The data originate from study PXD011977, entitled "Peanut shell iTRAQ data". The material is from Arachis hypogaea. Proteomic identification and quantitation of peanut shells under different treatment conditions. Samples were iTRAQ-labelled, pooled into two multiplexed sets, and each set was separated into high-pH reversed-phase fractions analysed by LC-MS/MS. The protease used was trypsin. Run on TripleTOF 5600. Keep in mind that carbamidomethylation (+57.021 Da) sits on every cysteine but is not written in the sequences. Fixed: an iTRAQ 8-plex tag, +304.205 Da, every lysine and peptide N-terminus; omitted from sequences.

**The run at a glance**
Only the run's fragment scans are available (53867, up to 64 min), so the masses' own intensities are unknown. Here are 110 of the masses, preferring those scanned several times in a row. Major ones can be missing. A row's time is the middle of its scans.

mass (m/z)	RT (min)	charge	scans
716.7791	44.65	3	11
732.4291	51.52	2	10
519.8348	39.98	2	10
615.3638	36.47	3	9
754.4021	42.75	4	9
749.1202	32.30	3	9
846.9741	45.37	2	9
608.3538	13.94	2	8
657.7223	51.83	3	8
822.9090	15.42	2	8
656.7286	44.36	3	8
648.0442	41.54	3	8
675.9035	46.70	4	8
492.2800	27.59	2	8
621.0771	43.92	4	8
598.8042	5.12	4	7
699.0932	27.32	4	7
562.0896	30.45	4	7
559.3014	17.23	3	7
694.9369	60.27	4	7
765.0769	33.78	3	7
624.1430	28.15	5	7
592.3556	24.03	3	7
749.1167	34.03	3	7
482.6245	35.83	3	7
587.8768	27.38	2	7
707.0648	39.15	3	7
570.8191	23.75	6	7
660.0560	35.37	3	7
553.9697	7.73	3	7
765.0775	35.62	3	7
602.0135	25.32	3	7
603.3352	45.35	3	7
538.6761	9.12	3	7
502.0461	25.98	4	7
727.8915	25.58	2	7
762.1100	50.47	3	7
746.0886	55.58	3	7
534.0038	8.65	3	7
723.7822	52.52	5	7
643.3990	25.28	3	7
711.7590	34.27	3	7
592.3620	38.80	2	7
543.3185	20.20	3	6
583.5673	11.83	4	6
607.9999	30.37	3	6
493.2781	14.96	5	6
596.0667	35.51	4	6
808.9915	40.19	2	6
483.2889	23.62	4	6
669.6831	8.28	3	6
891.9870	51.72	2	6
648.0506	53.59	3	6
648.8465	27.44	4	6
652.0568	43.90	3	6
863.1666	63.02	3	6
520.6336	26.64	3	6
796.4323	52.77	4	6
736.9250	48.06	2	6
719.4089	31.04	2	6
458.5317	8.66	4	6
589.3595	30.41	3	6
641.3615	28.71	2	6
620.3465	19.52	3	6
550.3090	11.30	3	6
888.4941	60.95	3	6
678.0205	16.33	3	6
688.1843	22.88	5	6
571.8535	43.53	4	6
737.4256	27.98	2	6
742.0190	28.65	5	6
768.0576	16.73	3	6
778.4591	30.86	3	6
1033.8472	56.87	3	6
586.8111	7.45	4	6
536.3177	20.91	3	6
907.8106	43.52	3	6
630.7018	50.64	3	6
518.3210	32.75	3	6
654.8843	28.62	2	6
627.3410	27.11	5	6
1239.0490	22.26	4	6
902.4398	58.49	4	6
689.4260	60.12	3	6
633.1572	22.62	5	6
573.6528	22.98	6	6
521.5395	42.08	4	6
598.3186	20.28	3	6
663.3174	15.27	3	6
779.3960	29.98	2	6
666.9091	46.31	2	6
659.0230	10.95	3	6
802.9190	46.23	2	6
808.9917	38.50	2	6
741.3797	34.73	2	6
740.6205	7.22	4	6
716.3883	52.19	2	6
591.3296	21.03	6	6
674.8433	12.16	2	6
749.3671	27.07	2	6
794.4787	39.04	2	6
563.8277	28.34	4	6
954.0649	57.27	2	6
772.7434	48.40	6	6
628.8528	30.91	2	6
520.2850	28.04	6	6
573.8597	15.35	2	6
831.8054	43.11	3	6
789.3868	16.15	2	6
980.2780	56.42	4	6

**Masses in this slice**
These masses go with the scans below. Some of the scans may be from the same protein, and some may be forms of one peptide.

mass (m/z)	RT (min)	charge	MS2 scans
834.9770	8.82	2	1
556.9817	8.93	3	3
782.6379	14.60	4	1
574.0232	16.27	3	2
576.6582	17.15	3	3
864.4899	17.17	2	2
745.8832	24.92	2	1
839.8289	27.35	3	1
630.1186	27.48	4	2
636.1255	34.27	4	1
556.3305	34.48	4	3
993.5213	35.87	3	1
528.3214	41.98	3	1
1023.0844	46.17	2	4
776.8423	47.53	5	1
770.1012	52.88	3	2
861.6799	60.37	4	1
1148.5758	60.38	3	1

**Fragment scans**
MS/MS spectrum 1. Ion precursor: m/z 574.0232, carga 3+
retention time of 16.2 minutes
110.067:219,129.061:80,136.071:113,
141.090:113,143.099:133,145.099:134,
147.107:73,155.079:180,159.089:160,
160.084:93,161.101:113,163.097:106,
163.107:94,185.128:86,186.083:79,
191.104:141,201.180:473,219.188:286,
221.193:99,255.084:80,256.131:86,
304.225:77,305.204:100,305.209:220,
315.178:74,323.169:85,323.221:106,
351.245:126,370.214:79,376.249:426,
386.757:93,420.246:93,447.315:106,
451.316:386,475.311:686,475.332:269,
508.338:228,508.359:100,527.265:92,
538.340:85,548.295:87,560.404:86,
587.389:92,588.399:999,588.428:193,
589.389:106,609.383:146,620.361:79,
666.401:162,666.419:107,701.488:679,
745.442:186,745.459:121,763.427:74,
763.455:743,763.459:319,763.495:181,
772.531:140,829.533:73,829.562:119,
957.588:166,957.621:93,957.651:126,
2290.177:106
Peptide: AVLLAGQPGTGK
Chance of being right: 0.99
Source protein: RuvB-like helicase (Ahy_B07g088865, A0A444YFM1)
Identified fragments: 588.399 b3, 475.311 b2, 701.488 b4, 376.249 b1, 451.316 y1, 763.459 y5, 508.338 y2, 305.209 tag ion, 957.588 b7, 666.401 y4, 609.383 y3, 772.531 b5, 745.459 y5-H2O, 447.315 a2, 185.128 LA internal, 560.404 a3, 829.533 b6

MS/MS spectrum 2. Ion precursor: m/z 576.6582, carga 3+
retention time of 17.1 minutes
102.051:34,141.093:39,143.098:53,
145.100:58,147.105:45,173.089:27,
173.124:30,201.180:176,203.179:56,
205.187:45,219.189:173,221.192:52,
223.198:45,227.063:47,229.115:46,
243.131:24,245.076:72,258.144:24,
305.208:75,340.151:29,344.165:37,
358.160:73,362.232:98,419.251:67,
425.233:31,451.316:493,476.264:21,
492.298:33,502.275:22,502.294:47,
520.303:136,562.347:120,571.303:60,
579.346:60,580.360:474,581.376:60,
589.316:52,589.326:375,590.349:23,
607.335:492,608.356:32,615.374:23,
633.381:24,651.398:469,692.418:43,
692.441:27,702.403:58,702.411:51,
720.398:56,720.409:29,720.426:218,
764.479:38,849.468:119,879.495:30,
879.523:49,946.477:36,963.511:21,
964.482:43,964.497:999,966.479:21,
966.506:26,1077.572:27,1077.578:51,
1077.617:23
Peptide: GGTSIEDLAEK
Chance of being right: 0.99
Source protein: Succinate--CoA ligase [ADP-forming] subunit beta, mitochondrial (Ahy_A02g009260, A0A445EGP6)
Identified fragments: 451.316 y1, 607.335 b4, 580.360 y2, 651.398 y3, 589.326 b4-H2O, 720.426 b5, 520.303 b3, 562.347 y2-H2O, 849.468 b6, 362.232 b1, 358.160 IED internal, 245.076 ED internal, 419.251 b2, 702.411 b5-H2O, 502.294 b3-H2O, 964.482 b7, 692.418 a5, 764.479 y4, 946.477 b7-H2O, 340.151 IED-H2O internal, 1077.572 b8, 633.381 y3-H2O

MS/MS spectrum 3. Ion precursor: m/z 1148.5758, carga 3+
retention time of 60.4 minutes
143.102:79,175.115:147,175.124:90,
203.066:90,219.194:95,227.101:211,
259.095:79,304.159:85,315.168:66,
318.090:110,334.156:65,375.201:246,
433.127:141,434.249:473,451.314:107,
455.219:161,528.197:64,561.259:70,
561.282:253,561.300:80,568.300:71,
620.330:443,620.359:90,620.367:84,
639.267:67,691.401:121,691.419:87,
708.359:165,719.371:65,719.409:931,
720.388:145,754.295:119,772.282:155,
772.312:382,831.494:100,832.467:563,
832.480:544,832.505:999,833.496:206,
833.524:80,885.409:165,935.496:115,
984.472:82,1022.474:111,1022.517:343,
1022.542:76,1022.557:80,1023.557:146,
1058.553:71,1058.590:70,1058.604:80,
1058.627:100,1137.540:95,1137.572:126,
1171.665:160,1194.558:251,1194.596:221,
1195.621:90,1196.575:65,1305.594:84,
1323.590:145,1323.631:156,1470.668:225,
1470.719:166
Peptide: EWVLPEIDSDDIVSAFEGN(deam)SNLFWAER
Chance of being right: 0.95
Source protein: threonine synthase (Ahy_B08g094345, A0A444Y8N8)
Identified fragments: 719.409 b3, 832.480 b4, 434.249 b1, 620.330 b2, 1022.517 y8, 561.282 y4, 1194.558 y10, 375.201 y3, 1470.668 y12, 1470.719 b10-H2O, 708.359 y5, 455.219 PEID internal, 1171.665 b7, 1323.590 y11, 691.401 a3, 1137.540 y9, 203.066 DS internal, 304.159 y2, 1305.594 y11-H2O, 1058.590 b6, 315.168 SNL internal, 334.156 FW internal

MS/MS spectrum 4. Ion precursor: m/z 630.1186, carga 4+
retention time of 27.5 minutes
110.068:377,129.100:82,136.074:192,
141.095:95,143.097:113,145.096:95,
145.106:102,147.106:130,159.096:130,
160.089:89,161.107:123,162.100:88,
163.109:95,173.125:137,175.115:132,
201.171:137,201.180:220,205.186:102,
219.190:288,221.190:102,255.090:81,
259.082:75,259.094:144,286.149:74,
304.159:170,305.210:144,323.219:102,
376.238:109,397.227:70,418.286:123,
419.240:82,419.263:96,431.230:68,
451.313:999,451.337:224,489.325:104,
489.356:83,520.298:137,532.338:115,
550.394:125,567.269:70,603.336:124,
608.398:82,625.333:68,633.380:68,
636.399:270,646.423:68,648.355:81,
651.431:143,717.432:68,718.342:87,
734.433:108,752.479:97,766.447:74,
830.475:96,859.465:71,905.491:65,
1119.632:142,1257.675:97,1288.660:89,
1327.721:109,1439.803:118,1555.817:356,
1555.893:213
Peptide: NTLTLGSQHALDPLTTVK
Chance of being right: 0.99
Source protein: Mitochondrial outer membrane protein porin (Ahy_A10g047731, A0A445B3G3)
Identified fragments: 451.313 y1, 1555.817 b12, 305.210 tag ion, 651.431 y3, 1119.632 b8, 520.298 b2, 550.394 y2, 1327.721 b10, 734.433 b4, 752.479 y4, 419.263 b1, 633.380 b3

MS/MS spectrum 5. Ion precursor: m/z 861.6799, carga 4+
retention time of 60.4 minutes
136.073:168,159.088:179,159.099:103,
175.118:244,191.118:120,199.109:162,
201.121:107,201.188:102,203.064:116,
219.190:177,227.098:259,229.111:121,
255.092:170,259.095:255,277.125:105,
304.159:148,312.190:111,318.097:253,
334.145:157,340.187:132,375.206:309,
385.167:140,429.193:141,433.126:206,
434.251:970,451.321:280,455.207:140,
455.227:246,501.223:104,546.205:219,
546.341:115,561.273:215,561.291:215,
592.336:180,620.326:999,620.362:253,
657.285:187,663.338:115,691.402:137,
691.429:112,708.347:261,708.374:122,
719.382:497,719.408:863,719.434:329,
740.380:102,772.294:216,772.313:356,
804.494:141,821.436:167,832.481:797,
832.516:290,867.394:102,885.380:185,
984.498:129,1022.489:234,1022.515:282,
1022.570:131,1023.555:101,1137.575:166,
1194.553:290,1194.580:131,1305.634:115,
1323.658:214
Same neutral mass as scan 3, in a different charge state and at about the same time. The peaks in common include that scan's b3, b4, y2, y3, y4, y5, y8 and y10.
Peptide: EWVLPEIDSDDIVSAFEGN(deam)SNLFWAER
Chance of being right: 0.65
Runners-up: EWVLPEIDSDDIVSAFEGNSN(deam)LFWAER (0.15); EWVLPEIDSDDIVSAFEGNSNLFWAER at M+1 (0.05)
Source protein: threonine synthase (Ahy_B08g094345, A0A444Y8N8)
Identified fragments (top candidate): 620.326 b2, 434.251 b1, 719.408 b3, 832.481 b4, 375.206 y3, 1194.553 y10, 1022.515 y8, 708.347 y5, 175.118 y1, 561.273 y4, 592.336 a2, 821.436 y6, 304.159 y2, 804.494 a4, 691.402 a3, 340.187 LPE internal

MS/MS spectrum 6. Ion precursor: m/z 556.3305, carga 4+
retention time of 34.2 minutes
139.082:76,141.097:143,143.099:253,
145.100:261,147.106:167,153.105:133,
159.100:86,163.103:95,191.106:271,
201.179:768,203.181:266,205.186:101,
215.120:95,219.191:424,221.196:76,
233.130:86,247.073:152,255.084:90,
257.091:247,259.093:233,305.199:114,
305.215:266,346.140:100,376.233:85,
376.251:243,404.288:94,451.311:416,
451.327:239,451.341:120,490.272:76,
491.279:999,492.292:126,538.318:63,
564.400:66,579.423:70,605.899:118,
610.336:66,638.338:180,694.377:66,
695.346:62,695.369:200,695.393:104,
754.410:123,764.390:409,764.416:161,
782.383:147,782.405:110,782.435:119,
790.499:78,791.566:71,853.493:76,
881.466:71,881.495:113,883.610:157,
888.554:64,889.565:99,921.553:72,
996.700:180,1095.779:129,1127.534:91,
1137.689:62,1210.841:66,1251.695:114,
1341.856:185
Peptide: ADFGSVMDVLKK
Chance of being right: 0.99
Source protein: threonine synthase (Ahy_B08g094345, A0A444Y8N8)
Identified fragments: 491.279 b2, 451.311 y1, 764.390 b5-H2O, 305.215 tag ion, 376.251 b1, 695.369 b4, 1341.856 y6, 638.338 b3, 996.700 y3, 883.610 y2, 1095.779 y4, 605.899 y5++, 782.405 b5, 1127.534 b8, 881.466 b6

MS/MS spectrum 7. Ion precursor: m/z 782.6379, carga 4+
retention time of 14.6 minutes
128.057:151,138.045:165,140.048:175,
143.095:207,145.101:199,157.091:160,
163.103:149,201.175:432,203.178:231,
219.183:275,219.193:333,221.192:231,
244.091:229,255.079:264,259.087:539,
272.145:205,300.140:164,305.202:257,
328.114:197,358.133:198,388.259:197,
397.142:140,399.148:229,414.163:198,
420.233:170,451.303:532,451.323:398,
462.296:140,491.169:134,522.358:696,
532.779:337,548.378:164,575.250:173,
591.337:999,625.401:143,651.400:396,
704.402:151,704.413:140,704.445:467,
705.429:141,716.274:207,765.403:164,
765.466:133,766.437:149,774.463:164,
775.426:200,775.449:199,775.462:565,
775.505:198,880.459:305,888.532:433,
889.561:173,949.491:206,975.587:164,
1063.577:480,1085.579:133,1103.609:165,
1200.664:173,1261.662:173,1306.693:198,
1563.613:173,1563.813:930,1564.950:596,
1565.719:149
Peptide: TANIALSQNMGGEDQNDPSNN(deam)EAK
Chance of being right: 0.55
Runners-up: TANIALSQNMGGEDQNDPSNNEAK at M+1 (0.15); TANIALSQN(deam)MGGEDQNDPSNNEAK (0.05); TANIALSQNMGGEDQN(deam)DPSNNEAK (0.05); none of these (0.20)
Source protein: Splicing factor 3A subunit 1 (Ahy_A09g042150, A0A445BEY0), if the peptide is right
Identified fragments (top candidate): 591.337 b3, 522.358 y2, 775.462 b5, 888.532 b6, 451.323 y1, 651.400 y3, 532.779 y7++, 880.459 y5, 244.091 GGE internal, 949.491 y6-H2O, 414.163 NDPS internal, 1200.664 b9-NH3, 975.587 b7, 766.437 y4, 704.413 b4

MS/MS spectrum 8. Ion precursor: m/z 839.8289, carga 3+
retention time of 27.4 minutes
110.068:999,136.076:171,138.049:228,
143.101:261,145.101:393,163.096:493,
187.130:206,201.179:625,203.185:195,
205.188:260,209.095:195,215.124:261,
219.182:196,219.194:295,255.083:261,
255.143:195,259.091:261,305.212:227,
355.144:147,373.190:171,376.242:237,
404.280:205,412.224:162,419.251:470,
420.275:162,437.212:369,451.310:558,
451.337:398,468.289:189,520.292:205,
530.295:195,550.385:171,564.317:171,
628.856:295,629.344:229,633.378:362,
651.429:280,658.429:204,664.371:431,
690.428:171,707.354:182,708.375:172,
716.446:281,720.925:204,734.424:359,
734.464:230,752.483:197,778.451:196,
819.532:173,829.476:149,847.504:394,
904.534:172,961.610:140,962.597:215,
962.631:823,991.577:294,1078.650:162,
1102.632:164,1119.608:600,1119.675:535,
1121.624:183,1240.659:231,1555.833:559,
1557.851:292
The same neutral mass as scan 4, at another charge and at about the same time. The peaks in common include scan 4's b3, b4, b8, b12, y1, y2, y3 and y4.
Peptide: NTLTLGSQHALDPLTTVK
Chance of being right: 0.99
Source protein: Mitochondrial outer membrane protein porin (Ahy_A10g047731, A0A445B3G3)
Identified fragments: 110.068 Imm-H, 962.631 y6, 1119.608 b8, 1555.833 b12, 451.310 y1, 419.251 b1, 664.371 b10++, 847.504 b5, 437.212 HALD internal, 633.378 b3, 734.424 b4, 628.856 b9++, 991.577 b7, 651.429 y3, 734.464 y4-H2O, 305.212 tag ion, 520.292 b2, 752.483 y4, 904.534 b6, 550.385 y2

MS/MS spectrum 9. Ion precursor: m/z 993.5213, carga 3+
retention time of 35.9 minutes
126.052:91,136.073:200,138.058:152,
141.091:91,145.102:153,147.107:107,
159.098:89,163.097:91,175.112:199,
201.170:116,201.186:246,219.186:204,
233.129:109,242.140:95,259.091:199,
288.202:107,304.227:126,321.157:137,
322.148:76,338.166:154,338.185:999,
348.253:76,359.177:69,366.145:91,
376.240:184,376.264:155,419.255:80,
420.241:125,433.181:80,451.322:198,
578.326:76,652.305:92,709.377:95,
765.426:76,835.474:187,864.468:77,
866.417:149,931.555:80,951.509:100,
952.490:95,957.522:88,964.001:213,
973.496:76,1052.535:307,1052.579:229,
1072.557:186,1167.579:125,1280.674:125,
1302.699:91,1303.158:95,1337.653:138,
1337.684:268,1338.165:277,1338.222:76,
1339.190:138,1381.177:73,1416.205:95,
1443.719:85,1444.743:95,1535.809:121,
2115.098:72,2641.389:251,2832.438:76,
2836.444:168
Peptide: AGSISDRPYGGGIYLDTSVLQADYR
Chance of being right: 0.90
Source protein: L-ascorbate oxidase (Ahy_A08g037718, A0A445BRK8)
Identified fragments: 338.185 y2, 1052.535 y9, 2641.389 b23, 964.001 b16++, 1072.557 y19++, 321.157 y2-NH3, 1280.674 y11, 1167.579 y10, 1535.809 b13, 951.509 y8, 652.305 y5, 1443.719 y12, 864.468 y7, 348.253 a1, 2115.098 b18

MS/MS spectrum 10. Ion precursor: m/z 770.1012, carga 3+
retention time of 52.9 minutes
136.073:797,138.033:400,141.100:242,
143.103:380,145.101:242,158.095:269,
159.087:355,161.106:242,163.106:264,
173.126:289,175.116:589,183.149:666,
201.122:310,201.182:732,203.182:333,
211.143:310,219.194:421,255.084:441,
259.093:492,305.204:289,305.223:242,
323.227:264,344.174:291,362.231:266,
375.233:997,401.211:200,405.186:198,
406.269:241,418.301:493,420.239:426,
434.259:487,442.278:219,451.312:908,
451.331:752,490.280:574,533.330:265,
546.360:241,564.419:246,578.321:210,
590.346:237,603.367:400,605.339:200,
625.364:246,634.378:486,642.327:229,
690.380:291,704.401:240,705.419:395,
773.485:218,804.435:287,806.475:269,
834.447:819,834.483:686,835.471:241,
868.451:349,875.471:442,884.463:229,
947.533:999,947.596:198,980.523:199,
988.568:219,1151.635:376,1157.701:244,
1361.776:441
Peptide: EVTAELPIYLANSLN(deam)SLR
Chance of being right: 0.95
Source protein: threonine synthase (Ahy_B08g094345, A0A444Y8N8)
Identified fragments: 947.533 b6, 375.233 y3, 834.447 b5, 136.073 Imm-Y, 175.116 y1, 434.259 b1, 634.378 b3, 875.471 y8, 1361.776 y12, 705.419 b4, 1151.635 y10, 690.380 y6, 804.435 y7, 158.095 y1-NH3, 533.330 b2, 1157.701 b8, 406.269 a1, 988.568 y9

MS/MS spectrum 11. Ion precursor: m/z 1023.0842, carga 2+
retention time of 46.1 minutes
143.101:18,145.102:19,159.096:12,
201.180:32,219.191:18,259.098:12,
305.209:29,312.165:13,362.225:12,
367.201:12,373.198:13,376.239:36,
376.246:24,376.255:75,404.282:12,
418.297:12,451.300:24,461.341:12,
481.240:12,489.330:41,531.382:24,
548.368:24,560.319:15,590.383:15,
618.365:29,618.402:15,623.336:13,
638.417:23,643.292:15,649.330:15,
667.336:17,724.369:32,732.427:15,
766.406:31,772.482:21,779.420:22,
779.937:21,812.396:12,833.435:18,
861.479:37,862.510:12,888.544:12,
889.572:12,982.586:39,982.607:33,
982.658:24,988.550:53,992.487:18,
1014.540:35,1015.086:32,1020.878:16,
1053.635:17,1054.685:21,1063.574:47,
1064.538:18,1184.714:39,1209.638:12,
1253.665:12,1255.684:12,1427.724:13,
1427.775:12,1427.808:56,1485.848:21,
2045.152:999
Peptide: ALENEMAPILVVATNR
Chance of being right: 0.90
Source protein: RuvB-like helicase (Ahy_B07g088865, A0A444YFM1)
Identified fragments: 2045.152 precursor, 489.330 b2, 861.479 b5, 1014.540 precursor-NH3++, 982.607 y9, 618.365 b3, 376.246 b1, 1485.848 b11, 772.482 y7, 992.487 b6, 1053.635 y10, 732.427 b4, 560.319 y5, 590.383 a3, 1255.684 b9-H2O, 1427.775 y13, 461.341 a2

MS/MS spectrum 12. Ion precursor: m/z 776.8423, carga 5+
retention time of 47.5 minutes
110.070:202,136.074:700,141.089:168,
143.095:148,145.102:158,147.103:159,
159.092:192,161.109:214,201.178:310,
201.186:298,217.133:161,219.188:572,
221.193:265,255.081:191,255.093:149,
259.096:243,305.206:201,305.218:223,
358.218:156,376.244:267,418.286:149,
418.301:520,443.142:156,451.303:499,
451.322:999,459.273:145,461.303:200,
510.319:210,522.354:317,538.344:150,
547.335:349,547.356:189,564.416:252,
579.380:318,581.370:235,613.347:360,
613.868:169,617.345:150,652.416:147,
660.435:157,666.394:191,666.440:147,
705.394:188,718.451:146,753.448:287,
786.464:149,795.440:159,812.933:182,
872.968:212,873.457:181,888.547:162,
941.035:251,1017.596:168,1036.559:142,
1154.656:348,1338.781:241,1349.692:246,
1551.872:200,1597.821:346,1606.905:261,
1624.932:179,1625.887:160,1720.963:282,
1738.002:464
Peptide: ITAQGLEHAIAGTGLYVVKPDDDLDDIK
Chance of being right: 0.90
Source protein: Eukaryotic translation initiation factor 5B (Ahy_A09g041678, A0A445BDH9)
Identified fragments: 451.322 y1, 418.301 b1, 1738.002 b15, 613.347 b9++, 1154.656 b8, 1720.963 b15-NH3, 1606.905 b14-H2O, 564.416 y2, 941.035 y11++, 1349.692 y9, 1338.781 b10, 305.218 tag ion, 110.070 Imm-H, 1624.932 b14, 1017.596 b7, 888.547 b6, 443.142 PDDD internal, 718.451 b4

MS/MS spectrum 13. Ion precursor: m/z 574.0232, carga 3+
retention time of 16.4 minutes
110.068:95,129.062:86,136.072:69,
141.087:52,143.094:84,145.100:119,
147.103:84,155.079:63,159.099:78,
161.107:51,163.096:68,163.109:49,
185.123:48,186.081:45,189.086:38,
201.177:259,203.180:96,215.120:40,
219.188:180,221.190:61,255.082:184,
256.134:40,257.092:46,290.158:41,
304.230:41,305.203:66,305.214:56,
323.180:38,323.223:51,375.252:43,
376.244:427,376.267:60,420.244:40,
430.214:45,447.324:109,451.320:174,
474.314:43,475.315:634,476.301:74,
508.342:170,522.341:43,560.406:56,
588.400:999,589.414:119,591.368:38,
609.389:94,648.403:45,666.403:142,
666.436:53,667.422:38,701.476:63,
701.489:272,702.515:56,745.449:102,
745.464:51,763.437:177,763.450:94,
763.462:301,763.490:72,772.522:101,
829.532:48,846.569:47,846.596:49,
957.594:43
The same precursor as scan 1 and at about the same time. Recurring here: scan 1's b5, b6, b7, y1, y2, y3, y4 and y5.
Peptide: AVLLAGQPGTGK
Chance of being right: 0.99
Source protein: RuvB-like helicase (Ahy_B07g088865, A0A444YFM1)
Identified fragments: 588.400 b3, 475.315 b2, 376.244 b1, 763.462 y5, 701.489 b4, 451.320 y1, 508.342 y2, 666.403 y4, 447.324 a2, 745.449 y5-H2O, 772.522 b5, 609.389 y3, 305.203 y3++, 305.214 tag ion, 560.406 a3, 829.532 b6, 648.403 y4-H2O, 957.594 b7, 591.368 y3-H2O

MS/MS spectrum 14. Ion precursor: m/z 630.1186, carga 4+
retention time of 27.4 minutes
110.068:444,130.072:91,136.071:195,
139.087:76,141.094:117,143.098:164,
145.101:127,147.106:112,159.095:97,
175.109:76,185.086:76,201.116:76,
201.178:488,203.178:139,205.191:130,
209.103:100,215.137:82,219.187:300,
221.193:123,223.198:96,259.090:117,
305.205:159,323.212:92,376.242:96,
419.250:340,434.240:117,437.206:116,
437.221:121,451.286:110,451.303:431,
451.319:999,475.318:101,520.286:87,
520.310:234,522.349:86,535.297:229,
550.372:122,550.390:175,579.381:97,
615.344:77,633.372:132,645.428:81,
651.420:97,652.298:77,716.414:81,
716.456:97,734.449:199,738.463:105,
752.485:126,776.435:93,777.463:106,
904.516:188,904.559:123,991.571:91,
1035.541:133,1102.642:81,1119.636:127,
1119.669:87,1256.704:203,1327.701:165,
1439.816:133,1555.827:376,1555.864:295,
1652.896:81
Same precursor as scan 4 and at about the same time. Shared peaks include that scan's b2, b4, b8, b10, b12, y1, y2 and y4.
Peptide: NTLTLGSQHALDPLTTVK
Chance of being right: 0.99
Source protein: Mitochondrial outer membrane protein porin (Ahy_A10g047731, A0A445B3G3)
Identified fragments: 451.319 y1, 1555.827 b12, 419.250 b1, 520.310 b2, 1256.704 b9, 734.449 b4, 550.390 y2, 1327.701 b10, 1119.636 b8, 752.485 y4, 991.571 b7, 716.414 b4-H2O, 1652.896 b13

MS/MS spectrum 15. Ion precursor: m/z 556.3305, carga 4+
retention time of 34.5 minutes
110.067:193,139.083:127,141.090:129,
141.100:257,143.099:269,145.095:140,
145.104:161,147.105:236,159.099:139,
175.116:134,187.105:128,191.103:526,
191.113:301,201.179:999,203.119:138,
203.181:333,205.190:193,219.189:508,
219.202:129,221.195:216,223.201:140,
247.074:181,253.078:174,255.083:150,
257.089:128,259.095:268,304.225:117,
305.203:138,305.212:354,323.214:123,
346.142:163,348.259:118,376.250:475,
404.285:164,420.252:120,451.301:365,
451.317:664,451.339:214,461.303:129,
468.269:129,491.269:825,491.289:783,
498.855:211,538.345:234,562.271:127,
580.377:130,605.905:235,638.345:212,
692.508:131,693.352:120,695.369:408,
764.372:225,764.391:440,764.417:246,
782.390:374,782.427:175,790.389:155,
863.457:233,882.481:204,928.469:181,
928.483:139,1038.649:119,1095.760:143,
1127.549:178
The same precursor as scan 6 and at about the same time. Shared peaks include that scan's b2, b3, b4, b5, b8, y1, y4 and y5++.
Peptide: ADFGSVMDVLKK
Chance of being right: 0.99
Source protein: threonine synthase (Ahy_B08g094345, A0A444Y8N8)
Identified fragments: 491.269 b2, 451.317 y1, 376.250 b1, 764.391 b5-H2O, 695.369 b4, 782.390 b5, 305.212 tag ion, 605.905 y5++, 863.457 b6-H2O, 638.345 b3, 498.855 y3++, 1127.549 b8, 346.142 VMD internal, 1095.760 y4, 348.259 a1

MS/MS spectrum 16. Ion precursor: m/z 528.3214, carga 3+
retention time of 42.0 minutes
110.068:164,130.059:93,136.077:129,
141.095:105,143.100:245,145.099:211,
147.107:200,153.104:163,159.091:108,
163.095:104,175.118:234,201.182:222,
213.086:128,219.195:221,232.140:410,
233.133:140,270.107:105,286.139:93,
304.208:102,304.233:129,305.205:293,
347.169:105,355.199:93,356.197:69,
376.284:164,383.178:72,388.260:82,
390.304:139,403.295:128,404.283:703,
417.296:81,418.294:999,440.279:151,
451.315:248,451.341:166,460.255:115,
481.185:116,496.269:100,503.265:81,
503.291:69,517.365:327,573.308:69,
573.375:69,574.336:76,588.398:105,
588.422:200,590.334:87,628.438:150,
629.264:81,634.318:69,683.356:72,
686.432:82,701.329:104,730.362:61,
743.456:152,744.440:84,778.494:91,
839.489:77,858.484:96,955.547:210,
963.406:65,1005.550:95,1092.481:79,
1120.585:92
Peptide: LPLPDGILIN(deam)GR
Chance of being right: 0.99
Source protein: L-ascorbate oxidase (Ahy_A08g037718, A0A445BRK8)
Identified fragments: 418.294 b1, 232.140 y2, 175.118 y1, 743.456 y7, 628.438 b3, 390.304 a1, 460.255 y4, 347.169 y3, 858.484 y8, 286.139 DGI internal, 686.432 y6, 574.336 y11-H2O++

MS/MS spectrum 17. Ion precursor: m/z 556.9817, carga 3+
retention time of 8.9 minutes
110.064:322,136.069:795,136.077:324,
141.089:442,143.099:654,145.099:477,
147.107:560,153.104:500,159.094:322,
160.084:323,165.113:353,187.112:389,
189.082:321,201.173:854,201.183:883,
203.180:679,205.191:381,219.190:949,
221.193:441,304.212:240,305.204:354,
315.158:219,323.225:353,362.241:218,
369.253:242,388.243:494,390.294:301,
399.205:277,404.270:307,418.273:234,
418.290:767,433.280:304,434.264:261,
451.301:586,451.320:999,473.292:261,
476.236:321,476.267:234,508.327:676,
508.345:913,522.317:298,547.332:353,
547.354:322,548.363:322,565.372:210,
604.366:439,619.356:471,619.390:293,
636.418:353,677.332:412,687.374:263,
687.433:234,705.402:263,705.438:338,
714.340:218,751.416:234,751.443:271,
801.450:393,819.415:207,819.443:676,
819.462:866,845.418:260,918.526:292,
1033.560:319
Peptide: LEGTNVDQGK
Chance of being right: 0.99
Source protein: Succinate--CoA ligase [ADP-forming] subunit beta, mitochondrial (Ahy_A02g009260, A0A445EGP6)
Identified fragments: 451.320 y1, 508.345 y2, 418.290 b1, 819.443 b5, 604.366 b3, 801.450 b5-H2O, 547.332 b2, 1033.560 b7, 390.294 a1, 918.526 b6, 705.402 b4, 751.416 y4

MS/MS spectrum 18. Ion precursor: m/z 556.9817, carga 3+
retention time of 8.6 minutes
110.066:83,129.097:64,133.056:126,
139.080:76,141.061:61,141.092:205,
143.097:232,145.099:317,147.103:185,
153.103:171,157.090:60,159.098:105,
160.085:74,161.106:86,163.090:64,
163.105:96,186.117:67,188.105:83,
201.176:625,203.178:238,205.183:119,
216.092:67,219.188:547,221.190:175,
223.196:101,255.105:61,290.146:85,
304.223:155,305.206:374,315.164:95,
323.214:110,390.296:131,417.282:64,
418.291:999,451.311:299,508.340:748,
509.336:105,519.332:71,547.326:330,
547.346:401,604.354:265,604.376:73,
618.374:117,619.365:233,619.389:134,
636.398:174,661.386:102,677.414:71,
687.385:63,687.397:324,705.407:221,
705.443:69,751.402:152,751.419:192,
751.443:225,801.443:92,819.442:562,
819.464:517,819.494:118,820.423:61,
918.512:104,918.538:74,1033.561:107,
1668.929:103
Same precursor as scan 17 and at about the same time. The peaks in common include scan 17's b3, b4, b5, b6, b7, y1, y2 and y4.
Peptide: LEGTNVDQGK
Chance of being right: 0.99
Source protein: Succinate--CoA ligase [ADP-forming] subunit beta, mitochondrial (Ahy_A02g009260, A0A445EGP6)
Identified fragments: 418.291 b1, 508.340 y2, 819.442 b5, 547.346 b2, 687.397 b4-H2O, 451.311 y1, 604.354 b3, 619.365 y3-NH3, 705.407 b4, 751.419 y4, 636.398 y3, 390.296 a1, 1033.561 b7, 918.512 b6, 1668.929 precursor, 315.164 TNV internal, 801.443 b5-H2O, 519.332 a2

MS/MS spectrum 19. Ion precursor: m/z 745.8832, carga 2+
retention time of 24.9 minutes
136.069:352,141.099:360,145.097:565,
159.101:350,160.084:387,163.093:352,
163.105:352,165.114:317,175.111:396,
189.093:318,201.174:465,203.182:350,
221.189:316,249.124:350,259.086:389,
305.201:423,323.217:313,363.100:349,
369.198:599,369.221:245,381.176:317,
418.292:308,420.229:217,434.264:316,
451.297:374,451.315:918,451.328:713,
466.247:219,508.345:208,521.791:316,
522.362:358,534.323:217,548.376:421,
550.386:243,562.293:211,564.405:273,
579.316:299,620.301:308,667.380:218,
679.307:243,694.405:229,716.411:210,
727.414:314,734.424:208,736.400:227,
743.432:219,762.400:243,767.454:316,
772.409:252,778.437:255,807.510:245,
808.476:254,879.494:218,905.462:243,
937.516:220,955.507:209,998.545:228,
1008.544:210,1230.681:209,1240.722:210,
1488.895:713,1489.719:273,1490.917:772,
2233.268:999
Peptide: no reliable match

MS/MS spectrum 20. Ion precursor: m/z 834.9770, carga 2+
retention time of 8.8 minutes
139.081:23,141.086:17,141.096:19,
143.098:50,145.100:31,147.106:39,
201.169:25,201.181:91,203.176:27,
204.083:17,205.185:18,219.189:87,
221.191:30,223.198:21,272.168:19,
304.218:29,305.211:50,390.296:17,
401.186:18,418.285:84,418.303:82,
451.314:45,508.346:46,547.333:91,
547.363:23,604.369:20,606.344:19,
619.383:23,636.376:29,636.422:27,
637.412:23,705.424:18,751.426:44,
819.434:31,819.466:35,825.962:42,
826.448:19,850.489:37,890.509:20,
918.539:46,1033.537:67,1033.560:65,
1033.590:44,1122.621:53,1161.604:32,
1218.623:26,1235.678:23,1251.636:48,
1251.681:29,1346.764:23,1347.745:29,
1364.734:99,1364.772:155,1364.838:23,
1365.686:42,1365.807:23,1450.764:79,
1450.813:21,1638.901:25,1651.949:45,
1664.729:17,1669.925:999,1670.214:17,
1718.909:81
The same neutral mass as scan 17, in a different charge state and at about the same time. The peaks in common include that scan's b2, b3, b7, y1, y2 and y4.
Peptide: LEGTNVDQGK
Chance of being right: 0.99
Source protein: Succinate--CoA ligase [ADP-forming] subunit beta, mitochondrial (Ahy_A02g009260, A0A445EGP6)
Identified fragments: 547.333 b2, 418.303 b1, 1033.537 b7, 1122.621 y8, 305.211 tag ion, 1251.636 y9, 508.346 y2, 451.314 y1, 751.426 y4, 825.962 precursor-H2O++, 850.489 y5, 819.466 b5, 1161.604 b8, 1218.623 b9, 619.383 y3-NH3, 604.369 b3, 826.448 precursor-NH3++, 390.296 a1

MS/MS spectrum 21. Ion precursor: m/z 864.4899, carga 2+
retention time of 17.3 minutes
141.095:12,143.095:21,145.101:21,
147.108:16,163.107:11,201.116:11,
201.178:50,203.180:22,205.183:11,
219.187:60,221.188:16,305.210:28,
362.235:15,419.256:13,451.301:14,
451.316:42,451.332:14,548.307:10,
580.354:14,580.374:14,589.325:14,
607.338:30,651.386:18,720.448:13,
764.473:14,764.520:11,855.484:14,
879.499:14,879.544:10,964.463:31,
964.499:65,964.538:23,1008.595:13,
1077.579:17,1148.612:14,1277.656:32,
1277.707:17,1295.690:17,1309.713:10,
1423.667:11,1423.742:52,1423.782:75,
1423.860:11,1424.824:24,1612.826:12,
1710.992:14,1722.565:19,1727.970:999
Same neutral mass as scan 2, in a different charge state and at about the same time. Shared peaks include scan 2's b2, b4, b7, b8, y1, y2, y3 and y4.
Peptide: GGTSIEDLAEK
Chance of being right: 0.99
Source protein: Succinate--CoA ligase [ADP-forming] subunit beta, mitochondrial (Ahy_A02g009260, A0A445EGP6)
Identified fragments: 1727.970 precursor, 964.499 b7, 451.316 y1, 1277.656 b10, 607.338 b4, 305.210 tag ion, 651.386 y3, 1077.579 b8, 362.235 b1, 580.354 y2, 589.325 b4-H2O, 855.484 precursor-H2O++, 879.499 y5, 764.473 y4, 1148.612 b9, 419.256 b2, 1309.713 y9

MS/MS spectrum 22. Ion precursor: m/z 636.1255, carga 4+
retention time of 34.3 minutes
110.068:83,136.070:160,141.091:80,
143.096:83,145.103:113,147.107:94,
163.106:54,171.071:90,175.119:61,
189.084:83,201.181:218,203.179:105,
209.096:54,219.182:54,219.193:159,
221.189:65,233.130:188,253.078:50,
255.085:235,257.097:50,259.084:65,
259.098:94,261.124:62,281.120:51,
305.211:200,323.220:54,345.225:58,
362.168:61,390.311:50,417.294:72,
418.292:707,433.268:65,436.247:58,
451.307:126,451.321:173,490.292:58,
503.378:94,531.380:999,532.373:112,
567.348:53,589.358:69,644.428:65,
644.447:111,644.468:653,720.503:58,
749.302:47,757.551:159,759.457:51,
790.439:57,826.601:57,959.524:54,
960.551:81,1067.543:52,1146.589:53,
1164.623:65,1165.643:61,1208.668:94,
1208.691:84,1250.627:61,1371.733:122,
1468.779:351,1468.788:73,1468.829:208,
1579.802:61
Peptide: LLIISTQPYTEEEIRK
Chance of being right: 0.99
Source protein: RuvB-like helicase (Ahy_B07g088865, A0A444YFM1)
Identified fragments: 531.380 b2, 418.292 b1, 644.468 b3, 305.211 tag ion, 451.321 y1, 757.551 b4, 1371.733 y8, 503.378 a2, 1208.668 y7, 1468.788 y9, 362.168 PYT internal, 1579.802 y10-NH3, 720.503 y3, 749.302 PYTEEE internal

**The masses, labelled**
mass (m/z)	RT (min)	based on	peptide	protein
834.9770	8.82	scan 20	LEGTNVDQGK	Succinate--CoA ligase [ADP-forming] subunit beta, mitochondrial (A0A445EGP6)
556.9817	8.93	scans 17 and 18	LEGTNVDQGK	Succinate--CoA ligase [ADP-forming] subunit beta, mitochondrial (A0A445EGP6)
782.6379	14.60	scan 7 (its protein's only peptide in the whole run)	TANIALSQNMGGEDQNDPSNN(deam)EAK (uncertain)	Splicing factor 3A subunit 1 (A0A445BEY0), if the peptide is right (rests on one peptide)
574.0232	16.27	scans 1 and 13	AVLLAGQPGTGK	RuvB-like helicase (A0A444YFM1)
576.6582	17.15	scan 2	GGTSIEDLAEK	Succinate--CoA ligase [ADP-forming] subunit beta, mitochondrial (A0A445EGP6)
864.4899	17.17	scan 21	GGTSIEDLAEK	Succinate--CoA ligase [ADP-forming] subunit beta, mitochondrial (A0A445EGP6)
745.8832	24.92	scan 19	unknown	-
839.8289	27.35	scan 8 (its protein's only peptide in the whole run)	NTLTLGSQHALDPLTTVK	Mitochondrial outer membrane protein porin (A0A445B3G3) (rests on one peptide)
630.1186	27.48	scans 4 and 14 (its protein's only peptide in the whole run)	NTLTLGSQHALDPLTTVK	Mitochondrial outer membrane protein porin (A0A445B3G3) (rests on one peptide)
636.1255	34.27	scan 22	LLIISTQPYTEEEIRK	RuvB-like helicase (A0A444YFM1)
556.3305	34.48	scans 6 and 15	ADFGSVMDVLKK	threonine synthase (A0A444Y8N8)
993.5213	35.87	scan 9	AGSISDRPYGGGIYLDTSVLQADYR	L-ascorbate oxidase (A0A445BRK8)
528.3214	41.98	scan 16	LPLPDGILIN(deam)GR	L-ascorbate oxidase (A0A445BRK8)
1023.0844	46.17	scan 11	ALENEMAPILVVATNR	RuvB-like helicase (A0A444YFM1)
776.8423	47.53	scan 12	ITAQGLEHAIAGTGLYVVKPDDDLDDIK	Eukaryotic translation initiation factor 5B (A0A445BDH9)
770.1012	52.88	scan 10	EVTAELPIYLANSLN(deam)SLR	threonine synthase (A0A444Y8N8)
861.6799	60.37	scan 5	EWVLPEIDSDDIVSAFEGN(deam)SNLFWAER (modification uncertain)	threonine synthase (A0A444Y8N8)
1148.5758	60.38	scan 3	EWVLPEIDSDDIVSAFEGN(deam)SNLFWAER	threonine synthase (A0A444Y8N8)

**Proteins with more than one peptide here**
- Scans 1, 11, 13 and 22: 3 peptides of RuvB-like helicase (Ahy_B07g088865, A0A444YFM1). These scans cover residues 68-79, 312-327 and 351-366 of its 465 residues.
- Scans 2, 17, 18, 20 and 21: 2 peptides of Succinate--CoA ligase [ADP-forming] subunit beta, mitochondrial (Ahy_A02g009260, A0A445EGP6). These scans cover residues 164-174 and 384-393 of its 421 residues.
- Scans 3, 5, 6, 10 and 15: 3 peptides of threonine synthase (Ahy_B08g094345, A0A444Y8N8). These scans cover residues 144-170, 282-299 and 498-509 of its 518 residues.
- Scans 9 and 16: 2 peptides of L-ascorbate oxidase (Ahy_A08g037718, A0A445BRK8). These scans cover residues 193-204 and 424-448 of its 572 residues.